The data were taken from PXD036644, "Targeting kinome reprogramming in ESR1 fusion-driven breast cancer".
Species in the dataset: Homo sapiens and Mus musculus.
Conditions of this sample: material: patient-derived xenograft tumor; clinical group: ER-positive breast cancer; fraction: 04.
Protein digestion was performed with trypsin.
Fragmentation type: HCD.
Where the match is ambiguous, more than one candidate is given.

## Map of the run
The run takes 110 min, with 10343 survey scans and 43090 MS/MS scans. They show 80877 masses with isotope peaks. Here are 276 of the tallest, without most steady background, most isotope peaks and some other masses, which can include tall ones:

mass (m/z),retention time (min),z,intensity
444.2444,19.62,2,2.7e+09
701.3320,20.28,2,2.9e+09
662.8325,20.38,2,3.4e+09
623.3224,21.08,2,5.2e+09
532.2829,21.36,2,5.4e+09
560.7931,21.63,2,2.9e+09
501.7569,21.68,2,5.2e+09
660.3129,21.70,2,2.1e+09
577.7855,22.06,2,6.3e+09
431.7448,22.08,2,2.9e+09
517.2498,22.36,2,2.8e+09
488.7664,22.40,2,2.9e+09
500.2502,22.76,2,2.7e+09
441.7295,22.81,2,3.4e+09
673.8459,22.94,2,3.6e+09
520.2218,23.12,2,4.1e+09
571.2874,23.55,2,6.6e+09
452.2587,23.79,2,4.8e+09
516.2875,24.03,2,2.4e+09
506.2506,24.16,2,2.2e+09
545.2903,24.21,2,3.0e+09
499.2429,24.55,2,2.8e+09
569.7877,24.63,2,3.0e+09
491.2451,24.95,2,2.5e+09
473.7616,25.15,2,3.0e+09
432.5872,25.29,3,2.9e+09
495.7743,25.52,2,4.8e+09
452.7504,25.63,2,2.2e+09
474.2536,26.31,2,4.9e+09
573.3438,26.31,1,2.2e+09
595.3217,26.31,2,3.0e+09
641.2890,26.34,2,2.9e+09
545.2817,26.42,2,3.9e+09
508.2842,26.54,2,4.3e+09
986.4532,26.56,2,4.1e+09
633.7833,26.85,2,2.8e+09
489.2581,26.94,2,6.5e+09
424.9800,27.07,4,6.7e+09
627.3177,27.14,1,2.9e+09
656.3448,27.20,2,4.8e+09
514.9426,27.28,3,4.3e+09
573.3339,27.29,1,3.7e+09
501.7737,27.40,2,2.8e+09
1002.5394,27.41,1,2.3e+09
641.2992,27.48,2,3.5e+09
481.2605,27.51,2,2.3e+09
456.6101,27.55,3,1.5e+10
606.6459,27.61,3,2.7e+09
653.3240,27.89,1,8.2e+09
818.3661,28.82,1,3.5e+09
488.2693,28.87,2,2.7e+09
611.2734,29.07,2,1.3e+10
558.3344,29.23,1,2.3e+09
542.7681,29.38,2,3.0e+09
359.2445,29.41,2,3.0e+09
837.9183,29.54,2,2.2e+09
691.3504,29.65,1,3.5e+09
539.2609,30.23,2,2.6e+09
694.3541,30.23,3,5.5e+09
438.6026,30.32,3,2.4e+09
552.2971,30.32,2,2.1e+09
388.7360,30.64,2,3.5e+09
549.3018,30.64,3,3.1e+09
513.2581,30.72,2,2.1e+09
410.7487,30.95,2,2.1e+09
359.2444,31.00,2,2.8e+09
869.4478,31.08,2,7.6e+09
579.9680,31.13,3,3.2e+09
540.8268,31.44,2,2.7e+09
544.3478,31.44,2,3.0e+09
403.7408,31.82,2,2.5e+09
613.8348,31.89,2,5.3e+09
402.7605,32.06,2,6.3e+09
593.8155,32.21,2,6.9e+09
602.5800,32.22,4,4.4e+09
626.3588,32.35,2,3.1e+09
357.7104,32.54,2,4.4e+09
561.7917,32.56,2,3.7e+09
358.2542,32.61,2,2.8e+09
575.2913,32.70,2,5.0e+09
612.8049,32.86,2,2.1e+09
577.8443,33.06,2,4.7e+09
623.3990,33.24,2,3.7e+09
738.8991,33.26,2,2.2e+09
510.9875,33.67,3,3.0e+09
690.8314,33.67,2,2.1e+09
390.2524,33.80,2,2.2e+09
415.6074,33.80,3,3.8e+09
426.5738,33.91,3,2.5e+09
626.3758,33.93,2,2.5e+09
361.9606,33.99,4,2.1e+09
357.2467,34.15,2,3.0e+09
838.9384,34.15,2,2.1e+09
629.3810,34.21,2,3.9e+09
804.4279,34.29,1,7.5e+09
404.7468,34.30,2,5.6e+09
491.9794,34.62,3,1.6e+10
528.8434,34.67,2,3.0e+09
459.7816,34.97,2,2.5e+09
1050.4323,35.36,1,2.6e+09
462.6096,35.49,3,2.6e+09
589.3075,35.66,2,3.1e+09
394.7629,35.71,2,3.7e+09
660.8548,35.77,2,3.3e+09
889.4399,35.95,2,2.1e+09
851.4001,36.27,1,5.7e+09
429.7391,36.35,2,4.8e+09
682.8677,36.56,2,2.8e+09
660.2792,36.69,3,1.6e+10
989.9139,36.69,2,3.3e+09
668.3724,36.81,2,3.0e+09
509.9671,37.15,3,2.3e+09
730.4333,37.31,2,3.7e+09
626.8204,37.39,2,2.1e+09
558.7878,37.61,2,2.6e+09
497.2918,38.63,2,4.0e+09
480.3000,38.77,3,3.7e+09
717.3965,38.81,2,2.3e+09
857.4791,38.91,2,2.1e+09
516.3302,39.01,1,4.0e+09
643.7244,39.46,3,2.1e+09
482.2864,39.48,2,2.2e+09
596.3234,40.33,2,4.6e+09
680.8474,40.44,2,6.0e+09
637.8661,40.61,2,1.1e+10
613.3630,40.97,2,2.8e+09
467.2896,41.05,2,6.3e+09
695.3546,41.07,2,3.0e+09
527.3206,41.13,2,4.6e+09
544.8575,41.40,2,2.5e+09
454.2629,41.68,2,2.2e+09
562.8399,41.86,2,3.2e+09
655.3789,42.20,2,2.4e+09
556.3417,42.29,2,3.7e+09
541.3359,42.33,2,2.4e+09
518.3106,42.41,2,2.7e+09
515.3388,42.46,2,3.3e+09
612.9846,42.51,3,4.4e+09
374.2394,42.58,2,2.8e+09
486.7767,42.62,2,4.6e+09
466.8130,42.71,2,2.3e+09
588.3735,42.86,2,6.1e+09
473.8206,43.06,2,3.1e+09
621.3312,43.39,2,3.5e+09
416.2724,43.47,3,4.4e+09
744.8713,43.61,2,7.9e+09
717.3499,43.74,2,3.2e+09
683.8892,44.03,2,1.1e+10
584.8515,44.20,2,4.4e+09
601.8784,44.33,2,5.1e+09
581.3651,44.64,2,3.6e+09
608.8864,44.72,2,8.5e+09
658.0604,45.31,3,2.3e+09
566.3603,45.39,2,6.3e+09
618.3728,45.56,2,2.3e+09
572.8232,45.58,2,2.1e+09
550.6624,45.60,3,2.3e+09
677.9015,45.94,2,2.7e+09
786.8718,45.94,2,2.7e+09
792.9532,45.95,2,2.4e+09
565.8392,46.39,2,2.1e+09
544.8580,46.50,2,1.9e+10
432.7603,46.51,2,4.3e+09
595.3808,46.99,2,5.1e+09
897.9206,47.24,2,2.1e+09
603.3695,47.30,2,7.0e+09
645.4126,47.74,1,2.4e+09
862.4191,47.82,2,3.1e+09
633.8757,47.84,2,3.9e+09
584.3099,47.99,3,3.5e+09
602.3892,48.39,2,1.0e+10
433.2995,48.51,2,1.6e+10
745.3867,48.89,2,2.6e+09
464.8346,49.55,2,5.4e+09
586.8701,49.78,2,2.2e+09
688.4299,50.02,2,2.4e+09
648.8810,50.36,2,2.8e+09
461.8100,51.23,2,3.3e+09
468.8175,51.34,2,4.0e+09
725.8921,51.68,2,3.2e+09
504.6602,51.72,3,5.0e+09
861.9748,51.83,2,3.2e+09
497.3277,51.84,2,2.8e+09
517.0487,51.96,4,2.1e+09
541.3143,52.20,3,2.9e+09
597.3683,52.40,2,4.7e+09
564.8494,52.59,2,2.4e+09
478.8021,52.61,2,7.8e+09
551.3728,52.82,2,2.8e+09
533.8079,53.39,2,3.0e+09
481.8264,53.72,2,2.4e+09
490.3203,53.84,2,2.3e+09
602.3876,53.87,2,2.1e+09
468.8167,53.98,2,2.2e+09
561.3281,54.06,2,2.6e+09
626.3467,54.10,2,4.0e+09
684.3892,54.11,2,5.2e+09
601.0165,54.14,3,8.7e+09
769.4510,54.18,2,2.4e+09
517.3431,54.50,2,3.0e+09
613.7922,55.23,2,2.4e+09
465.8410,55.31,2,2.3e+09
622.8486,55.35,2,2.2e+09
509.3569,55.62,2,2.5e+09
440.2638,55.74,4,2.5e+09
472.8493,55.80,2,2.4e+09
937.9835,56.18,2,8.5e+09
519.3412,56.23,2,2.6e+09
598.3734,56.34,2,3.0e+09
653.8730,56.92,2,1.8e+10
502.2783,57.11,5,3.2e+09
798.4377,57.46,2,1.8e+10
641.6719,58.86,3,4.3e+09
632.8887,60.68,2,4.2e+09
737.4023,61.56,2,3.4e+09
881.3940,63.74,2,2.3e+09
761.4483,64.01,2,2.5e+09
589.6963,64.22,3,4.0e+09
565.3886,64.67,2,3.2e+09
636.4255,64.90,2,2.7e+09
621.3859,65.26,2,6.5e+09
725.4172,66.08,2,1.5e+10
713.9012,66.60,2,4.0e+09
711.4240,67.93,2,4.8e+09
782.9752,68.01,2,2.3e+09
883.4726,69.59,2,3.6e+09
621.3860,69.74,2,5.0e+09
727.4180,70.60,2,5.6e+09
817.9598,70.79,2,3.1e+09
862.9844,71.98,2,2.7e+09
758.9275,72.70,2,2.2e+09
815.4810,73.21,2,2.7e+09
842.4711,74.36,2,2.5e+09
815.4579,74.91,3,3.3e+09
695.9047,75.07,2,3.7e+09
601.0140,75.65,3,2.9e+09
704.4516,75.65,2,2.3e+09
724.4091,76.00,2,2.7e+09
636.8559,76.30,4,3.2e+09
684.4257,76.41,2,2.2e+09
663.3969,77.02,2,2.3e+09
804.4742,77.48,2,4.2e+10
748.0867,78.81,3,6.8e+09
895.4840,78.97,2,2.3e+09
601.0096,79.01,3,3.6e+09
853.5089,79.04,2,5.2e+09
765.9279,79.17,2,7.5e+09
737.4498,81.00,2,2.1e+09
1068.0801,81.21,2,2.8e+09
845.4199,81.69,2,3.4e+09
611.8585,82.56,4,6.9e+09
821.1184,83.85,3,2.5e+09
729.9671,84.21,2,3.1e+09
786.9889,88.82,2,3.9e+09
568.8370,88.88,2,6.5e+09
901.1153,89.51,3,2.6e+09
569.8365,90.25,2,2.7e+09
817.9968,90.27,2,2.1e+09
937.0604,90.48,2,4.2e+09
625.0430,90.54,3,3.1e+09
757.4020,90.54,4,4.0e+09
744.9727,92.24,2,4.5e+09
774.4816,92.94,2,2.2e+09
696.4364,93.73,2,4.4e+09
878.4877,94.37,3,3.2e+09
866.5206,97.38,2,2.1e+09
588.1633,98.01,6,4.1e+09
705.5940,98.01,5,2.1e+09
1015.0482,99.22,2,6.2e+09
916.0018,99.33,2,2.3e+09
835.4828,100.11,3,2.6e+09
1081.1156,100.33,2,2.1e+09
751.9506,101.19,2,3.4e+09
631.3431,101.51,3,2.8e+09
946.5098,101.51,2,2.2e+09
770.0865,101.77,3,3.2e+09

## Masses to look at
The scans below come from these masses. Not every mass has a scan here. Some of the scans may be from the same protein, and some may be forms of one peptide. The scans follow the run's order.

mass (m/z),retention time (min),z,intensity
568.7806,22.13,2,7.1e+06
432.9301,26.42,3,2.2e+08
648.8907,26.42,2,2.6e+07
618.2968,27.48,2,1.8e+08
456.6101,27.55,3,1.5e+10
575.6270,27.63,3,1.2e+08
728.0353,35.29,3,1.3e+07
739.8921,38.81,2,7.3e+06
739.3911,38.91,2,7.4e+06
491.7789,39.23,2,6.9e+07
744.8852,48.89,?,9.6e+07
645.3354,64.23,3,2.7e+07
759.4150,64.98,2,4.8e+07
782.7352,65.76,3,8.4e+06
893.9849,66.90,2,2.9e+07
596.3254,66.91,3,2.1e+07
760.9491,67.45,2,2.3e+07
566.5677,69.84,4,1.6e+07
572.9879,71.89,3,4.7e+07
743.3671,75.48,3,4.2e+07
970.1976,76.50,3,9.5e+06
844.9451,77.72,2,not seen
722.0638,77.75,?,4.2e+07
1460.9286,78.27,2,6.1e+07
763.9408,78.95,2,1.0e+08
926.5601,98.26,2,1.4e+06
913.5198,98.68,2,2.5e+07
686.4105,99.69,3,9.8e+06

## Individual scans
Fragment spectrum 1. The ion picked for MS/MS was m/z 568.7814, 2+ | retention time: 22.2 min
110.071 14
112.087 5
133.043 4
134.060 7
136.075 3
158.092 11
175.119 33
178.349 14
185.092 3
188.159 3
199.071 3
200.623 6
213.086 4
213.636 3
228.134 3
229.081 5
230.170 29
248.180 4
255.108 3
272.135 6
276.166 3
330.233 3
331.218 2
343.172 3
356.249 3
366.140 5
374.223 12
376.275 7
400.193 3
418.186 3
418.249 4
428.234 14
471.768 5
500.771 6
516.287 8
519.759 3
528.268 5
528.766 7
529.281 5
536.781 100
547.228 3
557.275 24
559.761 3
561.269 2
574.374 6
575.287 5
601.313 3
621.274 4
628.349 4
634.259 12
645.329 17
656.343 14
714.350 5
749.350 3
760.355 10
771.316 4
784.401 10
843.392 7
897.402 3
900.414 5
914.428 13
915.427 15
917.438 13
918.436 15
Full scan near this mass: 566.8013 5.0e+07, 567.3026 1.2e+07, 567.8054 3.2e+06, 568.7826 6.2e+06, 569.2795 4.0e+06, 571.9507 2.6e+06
Match: [+229.1629]-M[+15.9949]DEVQNR (98%)
Source protein: Tudor domain-containing protein 7 (TDRD7, Q8NHU6, Homo sapiens)
Peaks accounted for:
112.087	immonium R-17
158.092	y1-17
175.119	y1
230.170	cleaved tag
272.135	y2-17
400.193	y3-17
428.234	b2-64
516.287	y4
536.781	prec-64(2+)
557.275	b3-64
621.274	b3
645.329	y5
656.343	b4-64
760.355	y6
784.401	b5-64

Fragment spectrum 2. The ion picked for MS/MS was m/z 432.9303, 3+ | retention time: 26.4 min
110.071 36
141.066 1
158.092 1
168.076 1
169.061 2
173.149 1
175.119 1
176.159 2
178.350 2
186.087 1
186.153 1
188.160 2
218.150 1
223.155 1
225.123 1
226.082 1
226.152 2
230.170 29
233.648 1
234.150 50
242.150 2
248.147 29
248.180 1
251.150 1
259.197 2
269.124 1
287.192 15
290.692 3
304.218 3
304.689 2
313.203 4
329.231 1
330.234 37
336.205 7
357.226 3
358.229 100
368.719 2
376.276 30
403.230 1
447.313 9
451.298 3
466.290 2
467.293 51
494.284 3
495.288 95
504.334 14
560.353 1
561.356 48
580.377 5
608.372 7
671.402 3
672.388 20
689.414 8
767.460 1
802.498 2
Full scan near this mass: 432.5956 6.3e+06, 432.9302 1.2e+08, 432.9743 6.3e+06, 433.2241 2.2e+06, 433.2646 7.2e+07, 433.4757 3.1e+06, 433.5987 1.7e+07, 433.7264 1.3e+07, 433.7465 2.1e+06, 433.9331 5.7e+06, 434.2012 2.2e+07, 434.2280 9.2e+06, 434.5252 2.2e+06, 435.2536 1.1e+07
Match: [+229.1629]-GAHLQGGAK[+229.1629] (99%)
Source protein: Glyceraldehyde-3-phosphate dehydrogenase (GAPDH, P04406, Homo sapiens)
Peaks accounted for:
110.071	immonium H
158.092	QG-28 internal
186.087	QG internal
223.155	HL-28 internal
230.170	cleaved tag
242.150	LQ internal
248.147	b3(2+)
251.150	HL internal
259.197	a1
287.192	b1
304.689	b4(2+)
330.234	a2
358.229	b2
368.719	b5(2+)
376.276	y1
447.313	y2
467.293	a3
495.288	b3
504.334	y3
561.356	y4
580.377	a4
608.372	b4
672.388	y5-17
689.414	y5
802.498	y6

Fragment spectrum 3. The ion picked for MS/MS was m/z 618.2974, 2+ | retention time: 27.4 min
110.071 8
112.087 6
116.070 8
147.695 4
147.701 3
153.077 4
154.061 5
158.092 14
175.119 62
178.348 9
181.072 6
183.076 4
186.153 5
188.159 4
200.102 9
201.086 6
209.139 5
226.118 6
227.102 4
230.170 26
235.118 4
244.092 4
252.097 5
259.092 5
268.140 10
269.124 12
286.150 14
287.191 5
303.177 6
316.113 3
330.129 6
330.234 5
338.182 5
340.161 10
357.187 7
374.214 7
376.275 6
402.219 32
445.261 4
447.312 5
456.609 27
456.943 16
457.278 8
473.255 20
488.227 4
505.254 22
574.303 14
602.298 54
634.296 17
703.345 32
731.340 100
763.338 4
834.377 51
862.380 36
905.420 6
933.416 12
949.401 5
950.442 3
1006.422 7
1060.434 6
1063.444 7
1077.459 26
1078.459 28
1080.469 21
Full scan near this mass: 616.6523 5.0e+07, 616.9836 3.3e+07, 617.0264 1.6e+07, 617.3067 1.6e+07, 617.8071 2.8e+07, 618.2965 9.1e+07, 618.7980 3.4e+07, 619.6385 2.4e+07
Match: [+229.1629]-GDAEEMAQR (99%)
Source protein: Band 4.1-like protein 2 (Epb41l2, O70318, Mus musculus)
Peaks accounted for:
112.087	immonium R-17
158.092	y1-17
175.119	y1
183.076	AE-18 internal
200.102	AQ internal
201.086	AE internal
230.170	cleaved tag
259.092	EE internal
286.150	y2-17
287.191	b1
303.177	y2
316.113	DAE internal
330.129	AEE internal
357.187	y3-17
374.214	y3
402.219	b2
445.261	a3
473.255	b3
488.227	y4-17
505.254	y4
574.303	a4
602.298	b4
634.296	y5
703.345	a5
731.340	b5
763.338	y6
834.377	y7
862.380	b6
905.420	a7
933.416	b7
949.401	y8

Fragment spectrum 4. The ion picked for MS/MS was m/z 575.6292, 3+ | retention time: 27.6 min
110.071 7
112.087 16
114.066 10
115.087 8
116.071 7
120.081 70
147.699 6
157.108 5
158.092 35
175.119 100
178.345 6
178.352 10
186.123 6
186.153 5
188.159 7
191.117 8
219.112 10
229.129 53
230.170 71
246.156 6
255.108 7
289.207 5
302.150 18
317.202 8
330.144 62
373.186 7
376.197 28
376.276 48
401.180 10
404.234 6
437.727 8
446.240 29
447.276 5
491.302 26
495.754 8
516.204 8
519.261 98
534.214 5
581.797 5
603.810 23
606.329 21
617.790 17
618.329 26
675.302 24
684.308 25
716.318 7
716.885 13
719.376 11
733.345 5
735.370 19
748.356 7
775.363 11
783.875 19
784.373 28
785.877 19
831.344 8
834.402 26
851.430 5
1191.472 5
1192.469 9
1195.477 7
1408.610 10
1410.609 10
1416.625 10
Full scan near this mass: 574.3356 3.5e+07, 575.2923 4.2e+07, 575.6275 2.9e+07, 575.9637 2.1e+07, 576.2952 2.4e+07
Match: [+229.1629]-SSDVTDREDDK[+229.1629] (99%)
Source protein: Striatin (STRN, O43815, Homo sapiens)
Peaks accounted for:
112.087	immonium R-17
230.170	cleaved tag
246.156	y2(2+)
289.207	a1
317.202	b1
376.276	y1
401.180	DRE internal
404.234	b2
437.727	y5-17(2+)
446.240	y5(2+)
491.302	y2
495.754	b7(2+)
516.204	DRED internal
519.261	b3
603.810	y8(2+)
606.329	y3
617.790	b9(2+)
618.329	b4
675.302	b10(2+)
719.376	b5
735.370	y4
834.402	b6

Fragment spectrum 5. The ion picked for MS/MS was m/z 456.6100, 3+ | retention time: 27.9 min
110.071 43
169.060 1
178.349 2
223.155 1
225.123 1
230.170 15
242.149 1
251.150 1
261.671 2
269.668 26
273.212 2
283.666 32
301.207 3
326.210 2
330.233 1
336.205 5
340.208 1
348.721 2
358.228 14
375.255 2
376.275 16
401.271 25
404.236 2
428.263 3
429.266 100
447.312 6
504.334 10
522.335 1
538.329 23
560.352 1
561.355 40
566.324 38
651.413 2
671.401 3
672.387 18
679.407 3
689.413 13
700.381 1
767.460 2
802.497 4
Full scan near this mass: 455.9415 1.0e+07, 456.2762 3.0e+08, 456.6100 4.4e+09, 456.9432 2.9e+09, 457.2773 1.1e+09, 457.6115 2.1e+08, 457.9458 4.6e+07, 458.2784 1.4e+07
Against scan 2, the neutral mass is about 71.04 Da heavier. Recurring here: that scan's y1, y2, y3, y4, y5 and y6. Moved by the same mass, divided by the ion's charge: that scan's b1 to 358.228 (b2 here), b2 to 429.266 (b3 here), b3 to 566.324 (b4 here), b3(2+) to 283.666 (b4(2+) here), b4 to 679.407 (b5 here).
Match: [+229.1629]-AGAHLQGGAK[+229.1629] (99%)
Source protein: Glyceraldehyde-3-phosphate dehydrogenase (GAPDH, P04406, Homo sapiens)
Peaks accounted for:
110.071	immonium H
223.155	HL-28 internal
230.170	cleaved tag
242.149	LQ internal
251.150	HL internal
273.212	a1
283.666	b4(2+)
301.207	b1
330.233	a2
340.208	b5(2+)
358.228	b2
376.275	y1
401.271	a3
404.236	b6(2+)
429.266	b3
447.312	y2
504.334	y3
538.329	a4
561.355	y4
566.324	b4
651.413	a5
672.387	y5-17
679.407	b5
689.413	y5
802.497	y6

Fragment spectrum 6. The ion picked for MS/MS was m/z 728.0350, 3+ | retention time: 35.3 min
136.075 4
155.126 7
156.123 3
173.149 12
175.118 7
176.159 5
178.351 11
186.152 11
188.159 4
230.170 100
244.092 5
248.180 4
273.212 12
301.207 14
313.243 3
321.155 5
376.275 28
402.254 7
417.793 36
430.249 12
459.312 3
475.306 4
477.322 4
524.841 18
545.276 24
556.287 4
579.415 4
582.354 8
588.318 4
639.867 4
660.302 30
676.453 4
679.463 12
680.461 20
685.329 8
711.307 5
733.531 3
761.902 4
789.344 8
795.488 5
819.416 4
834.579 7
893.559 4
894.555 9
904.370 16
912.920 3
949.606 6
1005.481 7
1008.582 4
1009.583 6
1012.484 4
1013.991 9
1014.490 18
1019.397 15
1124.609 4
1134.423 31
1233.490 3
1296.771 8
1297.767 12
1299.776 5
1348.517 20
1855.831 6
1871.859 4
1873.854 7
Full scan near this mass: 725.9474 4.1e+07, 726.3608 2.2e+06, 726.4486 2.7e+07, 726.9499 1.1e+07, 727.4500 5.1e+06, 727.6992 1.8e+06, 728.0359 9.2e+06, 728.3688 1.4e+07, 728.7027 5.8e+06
Match: [+229.1629]-AEDDEDDDVDTK[+229.1629]K[+229.1629] (99%)
Source protein: Prothymosin alpha (PTMA, P06454, Homo sapiens)
Peaks accounted for:
230.170	cleaved tag
273.212	a1
301.207	b1
376.275	y1
402.254	a2
417.793	y3(2+)
430.249	b2
459.312	TK[+229.1629] internal
475.306	y4(2+)
524.841	y5(2+)
545.276	b3
582.354	y6(2+)
639.867	y7(2+)
660.302	b4
733.531	y2
761.902	y9(2+)
789.344	b5
819.416	y10(2+)
834.579	y3
904.370	b6
949.606	y4
1019.397	b7
1134.423	b8
1233.490	b9
1348.517	b10

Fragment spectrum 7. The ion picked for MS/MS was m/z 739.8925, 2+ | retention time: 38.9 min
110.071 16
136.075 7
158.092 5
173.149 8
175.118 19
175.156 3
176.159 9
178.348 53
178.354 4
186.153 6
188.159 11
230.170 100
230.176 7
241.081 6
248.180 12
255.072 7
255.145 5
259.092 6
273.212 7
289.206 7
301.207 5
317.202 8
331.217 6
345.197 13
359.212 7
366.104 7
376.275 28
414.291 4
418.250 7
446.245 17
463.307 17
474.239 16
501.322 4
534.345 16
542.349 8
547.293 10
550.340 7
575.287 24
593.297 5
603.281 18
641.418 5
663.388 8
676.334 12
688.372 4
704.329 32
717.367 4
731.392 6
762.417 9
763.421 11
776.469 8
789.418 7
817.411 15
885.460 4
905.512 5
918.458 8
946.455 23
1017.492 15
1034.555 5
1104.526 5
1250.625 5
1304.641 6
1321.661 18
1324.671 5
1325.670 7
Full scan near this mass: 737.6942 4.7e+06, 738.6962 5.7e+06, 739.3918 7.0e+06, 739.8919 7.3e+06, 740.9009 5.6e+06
Match: [+229.1629]-DEEIPDSSK[+229.1629] at M+1 (99%)
Source protein: Histone-lysine N-methyltransferase SETD2 (SETD2, Q9BYW2, Homo sapiens)
Peaks accounted for:
230.170	cleaved tag
317.202	a1
345.197	b1
376.275	y1
446.245	a2
463.307	y2
474.239	b2
550.340	y3
575.287	a3
603.281	b3
762.417	y5
763.421	y5 iso1

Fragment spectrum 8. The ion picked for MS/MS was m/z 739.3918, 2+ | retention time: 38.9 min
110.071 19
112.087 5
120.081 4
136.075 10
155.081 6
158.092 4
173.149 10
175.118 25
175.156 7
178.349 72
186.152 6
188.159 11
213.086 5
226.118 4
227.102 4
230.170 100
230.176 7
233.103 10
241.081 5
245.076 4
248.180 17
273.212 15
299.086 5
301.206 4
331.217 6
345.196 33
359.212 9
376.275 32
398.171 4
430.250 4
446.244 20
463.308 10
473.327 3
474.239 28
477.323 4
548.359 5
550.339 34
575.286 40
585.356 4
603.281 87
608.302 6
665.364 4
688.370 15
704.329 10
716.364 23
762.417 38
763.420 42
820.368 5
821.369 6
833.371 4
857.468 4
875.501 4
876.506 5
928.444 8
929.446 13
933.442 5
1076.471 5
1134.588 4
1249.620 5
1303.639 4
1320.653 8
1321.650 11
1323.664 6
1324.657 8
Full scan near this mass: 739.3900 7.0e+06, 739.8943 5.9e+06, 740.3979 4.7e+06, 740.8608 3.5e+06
Match: [+229.1629]-DEEIPDSSK[+229.1629] (99%)
Source protein: Histone-lysine N-methyltransferase SETD2 (SETD2, Q9BYW2, Homo sapiens)
Peaks accounted for:
230.170	cleaved tag
345.196	b1
376.275	y1
446.244	a2
463.308	y2
474.239	b2
550.339	y3
575.286	a3
603.281	b3
665.364	y4
688.370	a4
716.364	b4
762.417	y5
875.501	y6
928.444	b6

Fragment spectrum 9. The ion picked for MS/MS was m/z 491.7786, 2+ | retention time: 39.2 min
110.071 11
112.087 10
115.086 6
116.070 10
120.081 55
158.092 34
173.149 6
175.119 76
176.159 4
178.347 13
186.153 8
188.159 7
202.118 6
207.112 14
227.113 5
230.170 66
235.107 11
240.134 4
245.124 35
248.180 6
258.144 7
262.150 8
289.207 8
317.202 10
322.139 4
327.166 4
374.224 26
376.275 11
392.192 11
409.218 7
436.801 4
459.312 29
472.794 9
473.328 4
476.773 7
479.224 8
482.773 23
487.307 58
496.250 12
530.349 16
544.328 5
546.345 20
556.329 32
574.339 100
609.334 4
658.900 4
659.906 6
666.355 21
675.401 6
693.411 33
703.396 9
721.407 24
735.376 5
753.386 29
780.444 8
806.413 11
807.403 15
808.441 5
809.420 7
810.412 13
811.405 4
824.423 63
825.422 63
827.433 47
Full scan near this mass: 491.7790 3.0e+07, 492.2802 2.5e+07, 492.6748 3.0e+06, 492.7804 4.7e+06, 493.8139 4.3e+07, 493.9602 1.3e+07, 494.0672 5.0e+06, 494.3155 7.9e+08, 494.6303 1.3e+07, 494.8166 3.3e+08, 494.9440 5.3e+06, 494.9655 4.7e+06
Match: [+229.1629]-SGLSFSR (99%)
Source protein: Stabilin-1 (Stab1, Q8R4Y4, Mus musculus)
Peaks accounted for:
112.087	immonium R-17
120.081	immonium F
158.092	y1-17
175.119	y1
207.112	SF-28 internal
230.170	cleaved tag
235.107	SF internal
240.134	GLS-18 internal
245.124	y2-17
258.144	GLS internal
262.150	y2
289.207	a1
317.202	b1
322.139	SFS internal
374.224	b2
392.192	y3-17
409.218	y3
459.312	a3
479.224	y4-17
482.773	prec-18(2+)
487.307	b3
496.250	y4
546.345	a4
556.329	b4-18
574.339	b4
609.334	y5
666.355	y6
693.411	a5
703.396	b5-18
721.407	b5
780.444	a6
808.441	b6

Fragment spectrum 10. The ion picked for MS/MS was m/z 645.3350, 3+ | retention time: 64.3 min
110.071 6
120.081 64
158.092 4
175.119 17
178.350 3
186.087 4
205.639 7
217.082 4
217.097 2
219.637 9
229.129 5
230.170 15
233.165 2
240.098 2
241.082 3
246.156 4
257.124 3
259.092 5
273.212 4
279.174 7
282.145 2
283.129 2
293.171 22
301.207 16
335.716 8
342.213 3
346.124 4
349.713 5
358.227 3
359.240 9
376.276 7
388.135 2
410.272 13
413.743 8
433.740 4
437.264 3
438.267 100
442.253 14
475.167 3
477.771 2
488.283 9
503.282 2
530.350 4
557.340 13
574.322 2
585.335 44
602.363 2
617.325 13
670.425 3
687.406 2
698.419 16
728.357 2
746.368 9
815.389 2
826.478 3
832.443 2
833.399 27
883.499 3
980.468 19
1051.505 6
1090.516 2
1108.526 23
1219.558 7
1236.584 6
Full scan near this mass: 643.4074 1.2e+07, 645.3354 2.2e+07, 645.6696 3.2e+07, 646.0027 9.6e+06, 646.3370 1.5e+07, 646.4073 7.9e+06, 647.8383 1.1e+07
Match: [+229.1629]-AHFLQGAFSEEELAR (99%)
Source protein: Stabilin-1 (Stab1, Q8R4Y4, Mus musculus)
Peaks accounted for:
110.071	immonium H
120.081	immonium F
158.092	y1-17
175.119	y1
186.087	QG internal
217.082	SE internal
219.637	b2(2+)
229.129	y2-17
230.170	cleaved tag
241.082	EE-18 internal
246.156	y2
257.124	QGA internal
259.092	EE internal
273.212	a1
293.171	b3(2+)
301.207	b1
342.213	y3-17
346.124	SEE internal
349.713	b4(2+)
359.240	y3
388.135	EEE internal
410.272	a2
413.743	b5(2+)
433.740	b6-17(2+)
438.267	b2
442.253	b6(2+)
475.167	SEEE internal
477.771	b7(2+)
488.283	y4
557.340	a3
585.335	b3
617.325	y5
670.425	a4
698.419	b4
728.357	y6-18
746.368	y6
815.389	y7-18
826.478	b5
833.399	y7
883.499	b6
980.468	y8
1051.505	y9
1090.516	y10-18
1108.526	y10
1219.558	y11-17
1236.584	y11

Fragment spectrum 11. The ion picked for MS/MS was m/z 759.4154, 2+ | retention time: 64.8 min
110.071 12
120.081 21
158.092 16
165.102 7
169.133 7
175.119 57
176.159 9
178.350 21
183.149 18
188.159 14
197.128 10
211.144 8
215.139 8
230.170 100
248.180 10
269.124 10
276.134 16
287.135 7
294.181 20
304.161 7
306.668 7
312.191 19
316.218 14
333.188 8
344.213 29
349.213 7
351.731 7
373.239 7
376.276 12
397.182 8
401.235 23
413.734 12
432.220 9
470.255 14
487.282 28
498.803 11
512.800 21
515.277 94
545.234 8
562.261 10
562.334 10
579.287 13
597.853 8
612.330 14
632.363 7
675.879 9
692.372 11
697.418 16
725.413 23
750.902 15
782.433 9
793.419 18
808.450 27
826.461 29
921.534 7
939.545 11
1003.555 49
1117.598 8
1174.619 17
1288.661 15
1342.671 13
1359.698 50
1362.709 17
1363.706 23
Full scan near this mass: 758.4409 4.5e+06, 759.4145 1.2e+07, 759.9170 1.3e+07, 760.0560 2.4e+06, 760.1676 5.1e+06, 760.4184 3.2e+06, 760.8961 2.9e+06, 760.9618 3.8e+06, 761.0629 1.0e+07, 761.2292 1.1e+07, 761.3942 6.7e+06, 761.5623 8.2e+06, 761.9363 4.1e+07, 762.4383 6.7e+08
Match: [+229.1629]-NGNPITIFQER (99%)
Source protein: Glyceraldehyde-3-phosphate dehydrogenase (GAPDH, P04406, Homo sapiens)
Peaks accounted for:
120.081	immonium F
158.092	y1-17
175.119	y1
183.149	PI-28 internal
197.128	IT-18 internal
211.144	PI internal
215.139	IT internal
230.170	cleaved tag
269.124	GNP internal
276.134	FQ internal
287.135	y2-17
294.181	PIT-18 internal
304.161	y2
312.191	PIT internal
316.218	a1
344.213	b1
373.239	a2
401.235	b2
432.220	y3
487.282	a3
515.277	b3
562.261	y4-17
579.287	y4
612.330	b4
692.372	y5
697.418	a5
725.413	b5
750.902	prec-17(2+)
793.419	y6
808.450	b6-18
826.461	b6
921.534	b7-18
939.545	b7
1003.555	y8
1117.598	y9
1174.619	y10

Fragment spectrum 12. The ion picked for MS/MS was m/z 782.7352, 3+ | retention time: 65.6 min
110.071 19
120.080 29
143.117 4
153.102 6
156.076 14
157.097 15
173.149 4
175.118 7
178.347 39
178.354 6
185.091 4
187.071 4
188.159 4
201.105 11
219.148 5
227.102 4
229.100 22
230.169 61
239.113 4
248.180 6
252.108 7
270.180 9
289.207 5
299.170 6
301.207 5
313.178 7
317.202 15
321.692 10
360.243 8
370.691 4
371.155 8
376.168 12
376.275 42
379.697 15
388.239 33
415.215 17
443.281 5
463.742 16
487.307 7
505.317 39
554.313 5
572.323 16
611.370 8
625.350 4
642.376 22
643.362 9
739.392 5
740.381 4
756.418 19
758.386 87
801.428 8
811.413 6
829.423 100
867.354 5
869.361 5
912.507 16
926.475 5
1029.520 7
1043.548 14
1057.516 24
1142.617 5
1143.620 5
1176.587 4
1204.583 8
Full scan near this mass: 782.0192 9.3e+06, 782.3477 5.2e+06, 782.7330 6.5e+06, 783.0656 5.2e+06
Match: [+229.1629]-SAPSADAPMFVMGVNHEK[+229.1629] (99%)
Source protein: Glyceraldehyde-3-phosphate dehydrogenase (GAPDH, P04406, Homo sapiens)
Peaks accounted for:
110.071	immonium H
120.080	immonium F
157.097	GV internal
185.091	PS internal
187.071	AD internal
201.105	PM-28 internal
229.100	PM internal
230.169	cleaved tag
252.108	NH internal
289.207	a1
313.178	y3-17(2+)
317.202	b1
321.692	y3(2+)
360.243	a2
371.155	PSAD internal
376.168	PMF internal
376.275	y1
388.239	b2
487.307	y2-18
505.317	y2
554.313	b4-18
572.323	b4
625.350	b5-18
642.376	y3
643.362	b5
739.392	y4-17
740.381	b6-18
756.418	y4
758.386	b6
801.428	a7
811.413	b7-18
829.423	b7
912.507	y6
926.475	b8
1029.520	a9
1043.548	y7
1057.516	b9
1142.617	y8
1143.620	y8 iso1
1176.587	a10
1204.583	b10

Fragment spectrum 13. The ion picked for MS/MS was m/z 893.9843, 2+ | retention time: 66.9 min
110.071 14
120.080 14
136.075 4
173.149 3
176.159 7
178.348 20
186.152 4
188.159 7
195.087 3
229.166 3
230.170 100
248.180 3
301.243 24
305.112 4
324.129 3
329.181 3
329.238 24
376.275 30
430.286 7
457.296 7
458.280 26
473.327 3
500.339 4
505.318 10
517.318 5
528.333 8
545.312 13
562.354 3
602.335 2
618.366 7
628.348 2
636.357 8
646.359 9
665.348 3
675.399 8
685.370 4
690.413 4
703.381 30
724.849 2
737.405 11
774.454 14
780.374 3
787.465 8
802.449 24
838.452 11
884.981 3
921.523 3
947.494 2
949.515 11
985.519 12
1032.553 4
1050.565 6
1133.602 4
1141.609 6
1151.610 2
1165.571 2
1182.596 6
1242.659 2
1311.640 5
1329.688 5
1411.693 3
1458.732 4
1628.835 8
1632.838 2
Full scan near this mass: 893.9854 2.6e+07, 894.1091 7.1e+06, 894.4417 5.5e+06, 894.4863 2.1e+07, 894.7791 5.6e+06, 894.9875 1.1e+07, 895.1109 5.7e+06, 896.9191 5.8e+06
Match: [+229.1629]-VESTGVFTTMEK[+229.1629] (99%)
Source protein: Glyceraldehyde-3-phosphate dehydrogenase (GAPDH, P04406, Homo sapiens)
Peaks accounted for:
120.080	immonium F
230.170	cleaved tag
301.243	a1
329.238	b1
376.275	y1
430.286	a2
458.280	b2
505.318	y2
517.318	a3
545.312	b3
618.366	a4
628.348	b4-18
636.357	y3
646.359	b4
665.348	y10(2+)
685.370	b5-18
703.381	b5
737.405	y4
774.454	a6
802.449	b6
838.452	y5
884.981	prec-18(2+)
921.523	a7
949.515	b7
985.519	y6
1032.553	b8-18
1050.565	b8
1133.602	b9-18
1141.609	y8
1151.610	b9
1242.659	y9
1329.688	y10
1411.693	b11
1458.732	y11

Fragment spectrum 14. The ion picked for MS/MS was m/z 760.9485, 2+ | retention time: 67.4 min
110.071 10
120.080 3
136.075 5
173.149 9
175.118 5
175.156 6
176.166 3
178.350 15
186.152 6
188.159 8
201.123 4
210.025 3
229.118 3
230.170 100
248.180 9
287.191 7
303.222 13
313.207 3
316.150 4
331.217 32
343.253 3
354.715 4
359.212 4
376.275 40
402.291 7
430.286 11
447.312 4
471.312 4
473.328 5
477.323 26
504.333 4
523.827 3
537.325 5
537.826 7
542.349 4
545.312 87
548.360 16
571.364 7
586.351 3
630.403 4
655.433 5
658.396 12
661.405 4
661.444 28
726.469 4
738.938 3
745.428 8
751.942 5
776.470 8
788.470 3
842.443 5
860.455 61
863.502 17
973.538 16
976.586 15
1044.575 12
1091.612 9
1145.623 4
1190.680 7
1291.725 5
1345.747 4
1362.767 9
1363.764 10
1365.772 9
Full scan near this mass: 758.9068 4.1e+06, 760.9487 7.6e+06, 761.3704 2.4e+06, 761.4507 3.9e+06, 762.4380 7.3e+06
Match: [+229.1629]-TVDISDLATK[+229.1629] (99%)
Source protein: Histone-lysine N-methyltransferase SETD2 (SETD2, Q9BYW2, Homo sapiens)
Peaks accounted for:
201.123	IS internal
229.118	DI internal
230.170	cleaved tag
303.222	a1
316.150	DIS internal
331.217	b1
376.275	y1
402.291	a2
430.286	b2
477.323	y2
545.312	b3
548.360	y3
630.403	a4
658.396	b4
661.444	y4
745.428	b5
751.942	prec-18(2+)
776.470	y5
842.443	b6-18
860.455	b6
863.502	y6
973.538	b7
976.586	y7
1044.575	b8
1091.612	y8
1145.623	b9
1190.680	y9

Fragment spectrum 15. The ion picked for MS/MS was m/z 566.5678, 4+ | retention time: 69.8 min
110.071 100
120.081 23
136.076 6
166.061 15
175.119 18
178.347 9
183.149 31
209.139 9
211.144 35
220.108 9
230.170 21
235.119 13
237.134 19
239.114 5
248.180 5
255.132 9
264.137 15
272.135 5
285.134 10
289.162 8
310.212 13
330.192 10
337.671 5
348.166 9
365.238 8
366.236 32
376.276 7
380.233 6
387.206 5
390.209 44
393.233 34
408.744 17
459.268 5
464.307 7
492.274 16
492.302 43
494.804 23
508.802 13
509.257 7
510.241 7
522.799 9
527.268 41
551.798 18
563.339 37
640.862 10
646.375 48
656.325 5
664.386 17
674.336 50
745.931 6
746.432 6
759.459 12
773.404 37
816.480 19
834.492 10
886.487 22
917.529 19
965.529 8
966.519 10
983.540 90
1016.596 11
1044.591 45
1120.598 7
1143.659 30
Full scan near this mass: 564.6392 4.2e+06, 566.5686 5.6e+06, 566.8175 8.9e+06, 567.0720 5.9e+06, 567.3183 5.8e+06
Match: not identified

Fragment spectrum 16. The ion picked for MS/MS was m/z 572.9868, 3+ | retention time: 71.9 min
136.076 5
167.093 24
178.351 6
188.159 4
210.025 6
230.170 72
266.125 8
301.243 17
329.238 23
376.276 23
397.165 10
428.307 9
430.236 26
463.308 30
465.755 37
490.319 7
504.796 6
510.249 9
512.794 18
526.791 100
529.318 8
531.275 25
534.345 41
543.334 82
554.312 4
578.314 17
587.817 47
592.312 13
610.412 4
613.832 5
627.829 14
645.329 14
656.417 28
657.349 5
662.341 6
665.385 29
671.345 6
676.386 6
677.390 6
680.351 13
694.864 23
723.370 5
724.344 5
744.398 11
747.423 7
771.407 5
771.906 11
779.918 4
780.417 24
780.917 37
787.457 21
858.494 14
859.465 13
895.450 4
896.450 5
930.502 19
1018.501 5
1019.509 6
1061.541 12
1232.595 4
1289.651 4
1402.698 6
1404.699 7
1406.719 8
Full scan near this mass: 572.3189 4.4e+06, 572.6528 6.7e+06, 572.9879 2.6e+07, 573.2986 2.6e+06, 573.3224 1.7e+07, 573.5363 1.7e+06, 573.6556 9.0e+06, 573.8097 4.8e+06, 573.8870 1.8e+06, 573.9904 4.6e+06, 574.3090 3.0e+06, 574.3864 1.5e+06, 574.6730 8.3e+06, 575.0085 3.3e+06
Match: [+229.1629]-VVDLMAH[+57.0215]MASK[+229.1629] (90%)
Source protein: Glyceraldehyde-3-phosphate dehydrogenase (GAPDH, P04406, Homo sapiens)
Peaks accounted for:
230.170	cleaved tag
266.125	AH[+57.0215] internal
301.243	a1
329.238	b1
376.276	y1
397.165	MAH[+57.0215] internal
428.307	b2
430.236	y5(2+)
463.308	y2
465.755	y6(2+)
510.249	LMAH[+57.0215] internal
526.791	b7(2+)
531.275	y7(2+)
534.345	y3
543.334	b3
587.817	y8(2+)
592.312	b8(2+)
627.829	b9(2+)
645.329	y9(2+)
656.417	b4
662.341	b10-18(2+)
665.385	y4
671.345	b10(2+)
694.864	y10(2+)
787.457	b5
858.494	b6
859.465	y5
930.502	y6
1061.541	y7
1289.651	y9

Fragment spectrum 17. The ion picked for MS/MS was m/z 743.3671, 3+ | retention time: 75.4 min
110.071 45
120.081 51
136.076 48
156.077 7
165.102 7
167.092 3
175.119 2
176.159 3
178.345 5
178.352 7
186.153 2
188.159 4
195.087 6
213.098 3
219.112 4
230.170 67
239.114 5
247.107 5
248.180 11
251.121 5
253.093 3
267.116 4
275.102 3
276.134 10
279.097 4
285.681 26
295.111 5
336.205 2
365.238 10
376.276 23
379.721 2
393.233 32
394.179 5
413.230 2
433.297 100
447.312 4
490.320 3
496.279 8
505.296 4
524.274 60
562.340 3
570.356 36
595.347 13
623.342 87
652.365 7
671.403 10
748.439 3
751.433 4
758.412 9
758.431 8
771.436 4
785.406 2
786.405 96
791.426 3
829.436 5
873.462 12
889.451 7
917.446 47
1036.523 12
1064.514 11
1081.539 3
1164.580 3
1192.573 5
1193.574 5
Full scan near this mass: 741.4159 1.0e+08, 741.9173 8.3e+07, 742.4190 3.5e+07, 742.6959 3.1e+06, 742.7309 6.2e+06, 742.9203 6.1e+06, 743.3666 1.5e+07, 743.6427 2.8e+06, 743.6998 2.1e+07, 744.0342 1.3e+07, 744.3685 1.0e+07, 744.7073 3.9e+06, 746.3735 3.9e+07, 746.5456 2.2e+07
Match: [+229.1629]-YMVYMFQYDSTHGK[+229.1629] (99%)
Source protein: Glyceraldehyde-3-phosphate dehydrogenase (GAPDH, P04406, Homo sapiens)
Peaks accounted for:
110.071	immonium H
120.081	immonium F
136.076	immonium Y
167.092	HG-28 internal
195.087	HG internal
230.170	cleaved tag
239.114	TH internal
267.116	YM-28 internal
276.134	FQ internal
279.097	YD internal
285.681	y3(2+)
295.111	YM internal
336.205	y4(2+)
365.238	a1
376.276	y1
379.721	y5(2+)
393.233	b1
394.179	MVY internal
433.297	y2
496.279	a2
524.274	b2
570.356	y3
595.347	a3
623.342	b3
671.403	y4
758.412	a4
758.431	y5
786.405	b4
873.462	y6
889.451	a5
917.446	b5
1036.523	y7
1064.514	b6
1164.580	y8
1192.573	b7
1193.574	b7 iso1

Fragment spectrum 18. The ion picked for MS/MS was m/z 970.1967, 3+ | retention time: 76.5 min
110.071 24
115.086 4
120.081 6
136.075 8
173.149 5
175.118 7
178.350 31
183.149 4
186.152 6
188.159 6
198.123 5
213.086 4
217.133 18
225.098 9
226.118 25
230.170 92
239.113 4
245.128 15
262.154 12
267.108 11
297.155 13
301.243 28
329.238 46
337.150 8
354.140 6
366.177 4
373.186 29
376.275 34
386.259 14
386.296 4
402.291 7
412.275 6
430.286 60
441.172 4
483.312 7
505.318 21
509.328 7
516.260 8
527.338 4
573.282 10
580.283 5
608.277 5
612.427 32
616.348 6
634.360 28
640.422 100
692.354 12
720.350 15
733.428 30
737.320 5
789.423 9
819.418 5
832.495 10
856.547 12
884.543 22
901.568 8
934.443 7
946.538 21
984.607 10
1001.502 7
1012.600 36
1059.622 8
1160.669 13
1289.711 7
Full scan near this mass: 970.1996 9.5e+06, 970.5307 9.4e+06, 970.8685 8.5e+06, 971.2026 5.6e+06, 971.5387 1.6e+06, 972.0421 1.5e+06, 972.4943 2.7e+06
Match: [+229.1629]-VTPLPFQPQASSHETLNVVEEK[+229.1629] (99%)
Source protein: Band 4.1-like protein 2 (Epb41l2, O70318, Mus musculus)
Peaks accounted for:
110.071	immonium H
120.081	immonium F
198.123	QP-28 internal
217.133	PF-28 internal
225.098	SH internal
226.118	QP internal
230.170	cleaved tag
239.113	HE-28 internal
245.128	PF internal
267.108	HE internal
297.155	PQA internal
301.243	a1
329.238	b1
354.140	SHE internal
373.186	PFQ internal
376.275	y1
402.291	a2
412.275	b2-18
430.286	b2
441.172	SSHE internal
505.318	y2
509.328	b3-18
527.338	b3
608.277	PQASSH internal
612.427	a4
616.348	y3-18
634.360	y3
640.422	b4
733.428	y4
832.495	y5
856.547	a6
884.543	b6
946.538	y6
984.607	a7
1012.600	b7
1059.622	y7
1160.669	y8
1289.711	y9

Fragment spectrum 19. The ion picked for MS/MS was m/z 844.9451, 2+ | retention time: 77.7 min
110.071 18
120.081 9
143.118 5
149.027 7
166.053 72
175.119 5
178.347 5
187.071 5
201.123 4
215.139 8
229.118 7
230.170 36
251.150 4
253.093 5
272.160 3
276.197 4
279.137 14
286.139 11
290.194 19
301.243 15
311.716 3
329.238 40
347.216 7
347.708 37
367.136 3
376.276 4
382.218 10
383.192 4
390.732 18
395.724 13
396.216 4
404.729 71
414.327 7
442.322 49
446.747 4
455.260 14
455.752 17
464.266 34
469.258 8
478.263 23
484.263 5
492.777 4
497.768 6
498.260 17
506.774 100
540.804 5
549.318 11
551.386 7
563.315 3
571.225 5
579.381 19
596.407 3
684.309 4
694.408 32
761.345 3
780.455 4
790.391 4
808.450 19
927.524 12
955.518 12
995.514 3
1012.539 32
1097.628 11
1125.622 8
Match: [+229.1629]-VIHDNFGIVEGLM[+15.9949] (99%)
Source protein: Glyceraldehyde-3-phosphate dehydrogenase (GAPDH, P04406, Homo sapiens)
Peaks accounted for:
110.071	immonium H
120.081	immonium F
166.053	y1
187.071	EG internal
201.123	VE-28 internal
215.139	y2-64
229.118	VE internal
230.170	cleaved tag
251.150	IH internal
253.093	HD internal
272.160	y3-64
279.137	y2
286.139	VEG internal
301.243	a1
329.238	b1
367.136	HDN internal
414.327	a2
442.322	b2
469.258	b6-18(2+)
478.263	b6(2+)
497.768	b7-18(2+)
498.260	b7-17(2+)
506.774	b7(2+)
551.386	a3
563.315	b8(2+)
579.381	b3
694.408	b4
780.455	a5
808.450	b5
927.524	a6
955.518	b6
995.514	b7-17
1012.539	b7
1097.628	a8
1125.622	b8

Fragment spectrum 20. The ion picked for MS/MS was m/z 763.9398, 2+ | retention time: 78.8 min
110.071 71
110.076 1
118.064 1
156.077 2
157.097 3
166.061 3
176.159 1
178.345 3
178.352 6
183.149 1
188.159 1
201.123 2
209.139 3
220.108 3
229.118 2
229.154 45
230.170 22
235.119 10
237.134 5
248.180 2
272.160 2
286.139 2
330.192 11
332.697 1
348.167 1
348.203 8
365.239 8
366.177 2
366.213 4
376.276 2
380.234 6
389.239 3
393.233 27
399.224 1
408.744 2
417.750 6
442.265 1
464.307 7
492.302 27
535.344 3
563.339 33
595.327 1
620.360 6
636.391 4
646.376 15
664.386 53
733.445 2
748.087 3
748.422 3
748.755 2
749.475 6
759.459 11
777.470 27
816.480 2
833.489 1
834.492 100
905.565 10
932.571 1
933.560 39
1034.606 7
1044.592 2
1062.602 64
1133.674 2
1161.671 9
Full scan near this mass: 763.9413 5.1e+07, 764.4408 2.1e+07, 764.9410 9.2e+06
Match: [+229.1629]-YVATLGVEVHPL (99%)
Source protein: GTP-binding nuclear protein Ran (RAN, P62826, Homo sapiens)
Peaks accounted for:
110.071	immonium H
157.097	GV internal
201.123	VE-28 internal
209.139	VH-28 internal
229.118	VE internal
229.154	y2
230.170	cleaved tag
235.119	HP internal
237.134	VH internal
272.160	VAT internal
286.139	GVE internal
348.167	EVH-18 internal
348.203	y3-18
365.239	a1
366.177	EVH internal
366.213	y3
393.233	b1
399.224	LGVE internal
464.307	a2
492.302	b2
535.344	a3
563.339	b3
636.391	a4
646.376	b4-18
664.386	b4
749.475	a5
759.459	b5-18
777.470	b5
816.480	b6-18
834.492	b6
905.565	a7
933.560	b7
1034.606	a8
1044.592	b8-18
1062.602	b8
1133.674	a9
1161.671	b9

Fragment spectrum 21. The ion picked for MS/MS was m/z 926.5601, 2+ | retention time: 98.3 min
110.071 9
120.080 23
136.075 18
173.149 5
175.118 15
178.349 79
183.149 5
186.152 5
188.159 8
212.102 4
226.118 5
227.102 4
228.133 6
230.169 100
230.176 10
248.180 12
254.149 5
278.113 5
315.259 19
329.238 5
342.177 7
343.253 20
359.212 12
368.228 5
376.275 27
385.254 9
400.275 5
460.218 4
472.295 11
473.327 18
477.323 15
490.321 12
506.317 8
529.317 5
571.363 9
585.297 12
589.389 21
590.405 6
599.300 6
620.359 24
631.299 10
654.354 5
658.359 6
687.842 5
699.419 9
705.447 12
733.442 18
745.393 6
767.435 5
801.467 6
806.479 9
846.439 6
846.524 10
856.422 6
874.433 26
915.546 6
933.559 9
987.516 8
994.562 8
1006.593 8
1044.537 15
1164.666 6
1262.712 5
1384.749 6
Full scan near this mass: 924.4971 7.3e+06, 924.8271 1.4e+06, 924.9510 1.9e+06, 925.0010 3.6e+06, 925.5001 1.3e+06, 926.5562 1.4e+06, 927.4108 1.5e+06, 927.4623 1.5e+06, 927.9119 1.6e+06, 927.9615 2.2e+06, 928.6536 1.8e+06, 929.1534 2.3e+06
Match: [+229.1629]-IYGGILSLSEITK[+229.1629] (99%)
Source protein: Plasma kallikrein (Klkb1, P26262, Mus musculus)
Peaks accounted for:
136.075	immonium Y
228.133	GGI internal
230.169	cleaved tag
278.113	YGG internal
315.259	a1
343.253	b1
376.275	y1
477.323	y2
506.317	b2
590.405	y3
620.359	b4
705.447	a5
733.442	b5
806.479	y5
846.524	b6
915.546	b7-18
933.559	b7
1006.593	y7
1262.712	b10

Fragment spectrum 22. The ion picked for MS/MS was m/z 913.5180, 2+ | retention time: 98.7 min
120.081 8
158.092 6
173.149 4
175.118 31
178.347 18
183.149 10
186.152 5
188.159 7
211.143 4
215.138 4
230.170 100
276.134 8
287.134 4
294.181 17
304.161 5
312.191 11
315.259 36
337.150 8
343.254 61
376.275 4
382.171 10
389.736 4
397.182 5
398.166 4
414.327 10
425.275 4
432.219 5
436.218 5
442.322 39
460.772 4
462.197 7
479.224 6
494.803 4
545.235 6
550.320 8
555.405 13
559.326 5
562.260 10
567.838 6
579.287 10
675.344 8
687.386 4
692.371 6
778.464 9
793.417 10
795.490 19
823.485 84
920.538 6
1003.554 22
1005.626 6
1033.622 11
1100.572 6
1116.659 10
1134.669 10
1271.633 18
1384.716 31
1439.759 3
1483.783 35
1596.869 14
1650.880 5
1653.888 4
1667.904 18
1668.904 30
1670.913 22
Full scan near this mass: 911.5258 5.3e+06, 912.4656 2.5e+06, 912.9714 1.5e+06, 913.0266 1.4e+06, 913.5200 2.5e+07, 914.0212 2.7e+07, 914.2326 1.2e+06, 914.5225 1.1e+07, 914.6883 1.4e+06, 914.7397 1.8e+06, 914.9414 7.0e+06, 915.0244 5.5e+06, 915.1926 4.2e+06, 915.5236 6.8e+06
Match: [+229.1629]-LVINGN[-17.0265]PITIFQER (40%); or [+229.1629]-LVIN[-17.0265]GNPITIFQER (30%)
These differ only in where the modification sits.
Source protein: Glyceraldehyde-3-phosphate dehydrogenase (GAPDH, P04406, Homo sapiens), if the peptide is right
Peaks accounted for, assuming the first:
120.081	immonium F
158.092	y1-17
175.118	y1
183.149	PI-28 internal
211.143	PI internal
215.138	IT internal
230.170	cleaved tag
276.134	FQ internal
287.134	y2-17
294.181	PIT-18 internal
304.161	y2
312.191	PIT internal
315.259	a1
343.254	b1
382.171	INGN[-17.0265] internal
414.327	a2
425.275	PITI internal
432.219	y3
442.322	b2
555.405	b3
562.260	y4-17
579.287	y4
675.344	y5-17
692.371	y5
793.417	y6
795.490	a6
823.485	b6
920.538	b7
1003.554	y8
1005.626	a8
1033.622	b8
1100.572	y9
1116.659	b9-18
1134.669	b9
1271.633	y11
1384.716	y12
1483.783	y13

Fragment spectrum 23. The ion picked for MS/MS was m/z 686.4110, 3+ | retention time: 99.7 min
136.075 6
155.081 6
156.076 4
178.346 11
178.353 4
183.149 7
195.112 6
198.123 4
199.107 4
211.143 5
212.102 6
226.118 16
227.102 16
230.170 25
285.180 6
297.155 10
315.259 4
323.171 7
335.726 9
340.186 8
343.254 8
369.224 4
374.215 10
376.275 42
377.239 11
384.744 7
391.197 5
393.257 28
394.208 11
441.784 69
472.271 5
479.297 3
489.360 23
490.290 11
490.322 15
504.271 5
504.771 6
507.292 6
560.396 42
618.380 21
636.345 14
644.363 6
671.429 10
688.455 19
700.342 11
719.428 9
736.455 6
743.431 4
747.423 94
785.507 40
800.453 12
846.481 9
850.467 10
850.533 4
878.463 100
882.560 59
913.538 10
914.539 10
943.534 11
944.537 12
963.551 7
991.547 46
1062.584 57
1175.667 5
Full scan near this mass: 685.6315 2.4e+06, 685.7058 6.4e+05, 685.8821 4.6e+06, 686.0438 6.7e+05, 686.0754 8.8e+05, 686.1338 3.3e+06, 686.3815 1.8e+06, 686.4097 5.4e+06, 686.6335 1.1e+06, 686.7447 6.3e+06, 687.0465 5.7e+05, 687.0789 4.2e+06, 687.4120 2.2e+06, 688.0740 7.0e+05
Match: [+229.1629]-FLQEMIAIPPQAIK[+229.1629] (50%); or [+229.1629]-FLQEMLAIPPQAIK[+229.1629] (50%)
These differ only by I and L, which have the same mass.
Source protein: Tudor domain-containing protein 7 (TDRD7, Q8NHU6, Homo sapiens)
Peaks accounted for, assuming the first:
183.149	IP-28 internal
195.112	PP internal
198.123	PQ-28 internal
211.143	IP internal
226.118	PQ internal
230.170	cleaved tag
297.155	PQA internal
323.171	PPQ internal
376.275	y1
377.239	b1
384.744	y5-17(2+)
393.257	y5(2+)
394.208	PPQA internal
441.784	y6(2+)
489.360	y2
490.322	b2
507.292	PPQAI internal
560.396	y3
618.380	b3
671.429	y4-17
688.455	y4
719.428	a4
747.423	b4
785.507	y5
850.467	a5
878.463	b5
882.560	y6
963.551	a6
991.547	b6
1062.584	b7
1175.667	b8

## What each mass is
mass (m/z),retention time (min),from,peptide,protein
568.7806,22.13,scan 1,[+229.1629]-M[+15.9949]DEVQNR,TDRD7
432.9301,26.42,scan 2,[+229.1629]-GAHLQGGAK[+229.1629],GAPDH
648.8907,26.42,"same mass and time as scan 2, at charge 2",[+229.1629]-GAHLQGGAK[+229.1629],GAPDH
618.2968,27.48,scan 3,[+229.1629]-GDAEEMAQR,Epb41l2
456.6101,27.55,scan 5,[+229.1629]-AGAHLQGGAK[+229.1629],GAPDH
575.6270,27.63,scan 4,[+229.1629]-SSDVTDREDDK[+229.1629],STRN
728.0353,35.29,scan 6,[+229.1629]-AEDDEDDDVDTK[+229.1629]K[+229.1629],PTMA
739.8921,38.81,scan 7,[+229.1629]-DEEIPDSSK[+229.1629] at M+1,SETD2
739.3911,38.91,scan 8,[+229.1629]-DEEIPDSSK[+229.1629],SETD2
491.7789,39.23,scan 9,[+229.1629]-SGLSFSR,Stab1
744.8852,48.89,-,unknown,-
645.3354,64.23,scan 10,[+229.1629]-AHFLQGAFSEEELAR,Stab1
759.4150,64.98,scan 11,[+229.1629]-NGNPITIFQER,GAPDH
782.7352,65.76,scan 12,[+229.1629]-SAPSADAPMFVMGVNHEK[+229.1629],GAPDH
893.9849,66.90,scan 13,[+229.1629]-VESTGVFTTMEK[+229.1629],GAPDH
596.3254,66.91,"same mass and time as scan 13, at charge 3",[+229.1629]-VESTGVFTTMEK[+229.1629],GAPDH
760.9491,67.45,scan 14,[+229.1629]-TVDISDLATK[+229.1629],SETD2
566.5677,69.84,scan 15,unknown,-
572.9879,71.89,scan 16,[+229.1629]-VVDLMAH[+57.0215]MASK[+229.1629],GAPDH
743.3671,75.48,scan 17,[+229.1629]-YMVYMFQYDSTHGK[+229.1629],GAPDH
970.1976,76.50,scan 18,[+229.1629]-VTPLPFQPQASSHETLNVVEEK[+229.1629],Epb41l2
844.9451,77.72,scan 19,[+229.1629]-VIHDNFGIVEGLM[+15.9949],GAPDH
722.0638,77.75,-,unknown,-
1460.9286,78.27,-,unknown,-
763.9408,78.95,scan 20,[+229.1629]-YVATLGVEVHPL,RAN
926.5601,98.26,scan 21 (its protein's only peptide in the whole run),[+229.1629]-IYGGILSLSEITK[+229.1629],Klkb1 (rests on one peptide)
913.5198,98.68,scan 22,[+229.1629]-LVINGN[-17.0265]PITIFQER (only a guess),"GAPDH, if the peptide is right"
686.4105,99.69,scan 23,[+229.1629]-FLQEMIAIPPQAIK[+229.1629] (I or L uncertain),TDRD7

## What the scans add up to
- Scans 1 and 23: 2 peptides of Tudor domain-containing protein 7 (TDRD7, Q8NHU6, Homo sapiens). These scans cover residues 234-240 and 757-770 of its 1098 residues.
- Scans 2, 5, 11, 12, 13, 16, 17 and 19: 8 peptides of Glyceraldehyde-3-phosphate dehydrogenase (GAPDH, P04406, Homo sapiens). These scans cover residues 42-55, 70-80, 96-117, 122-139, 163-175 and 324-334 of its 335 residues. Scan 22 may belong here too.
- Scans 3 and 18: 2 peptides of Band 4.1-like protein 2 (Epb41l2, O70318, Mus musculus). These scans cover residues 126-134 and 655-676 of its 988 residues.
- Scans 7, 8 and 14: 2 peptides of Histone-lysine N-methyltransferase SETD2 (SETD2, Q9BYW2, Homo sapiens). These scans cover residues 289-297 and 2002-2011 of its 2564 residues.
- Scans 9 and 10: 2 peptides of Stabilin-1 (Stab1, Q8R4Y4, Mus musculus). These scans cover residues 1055-1069 and 1300-1306 of its 2571 residues.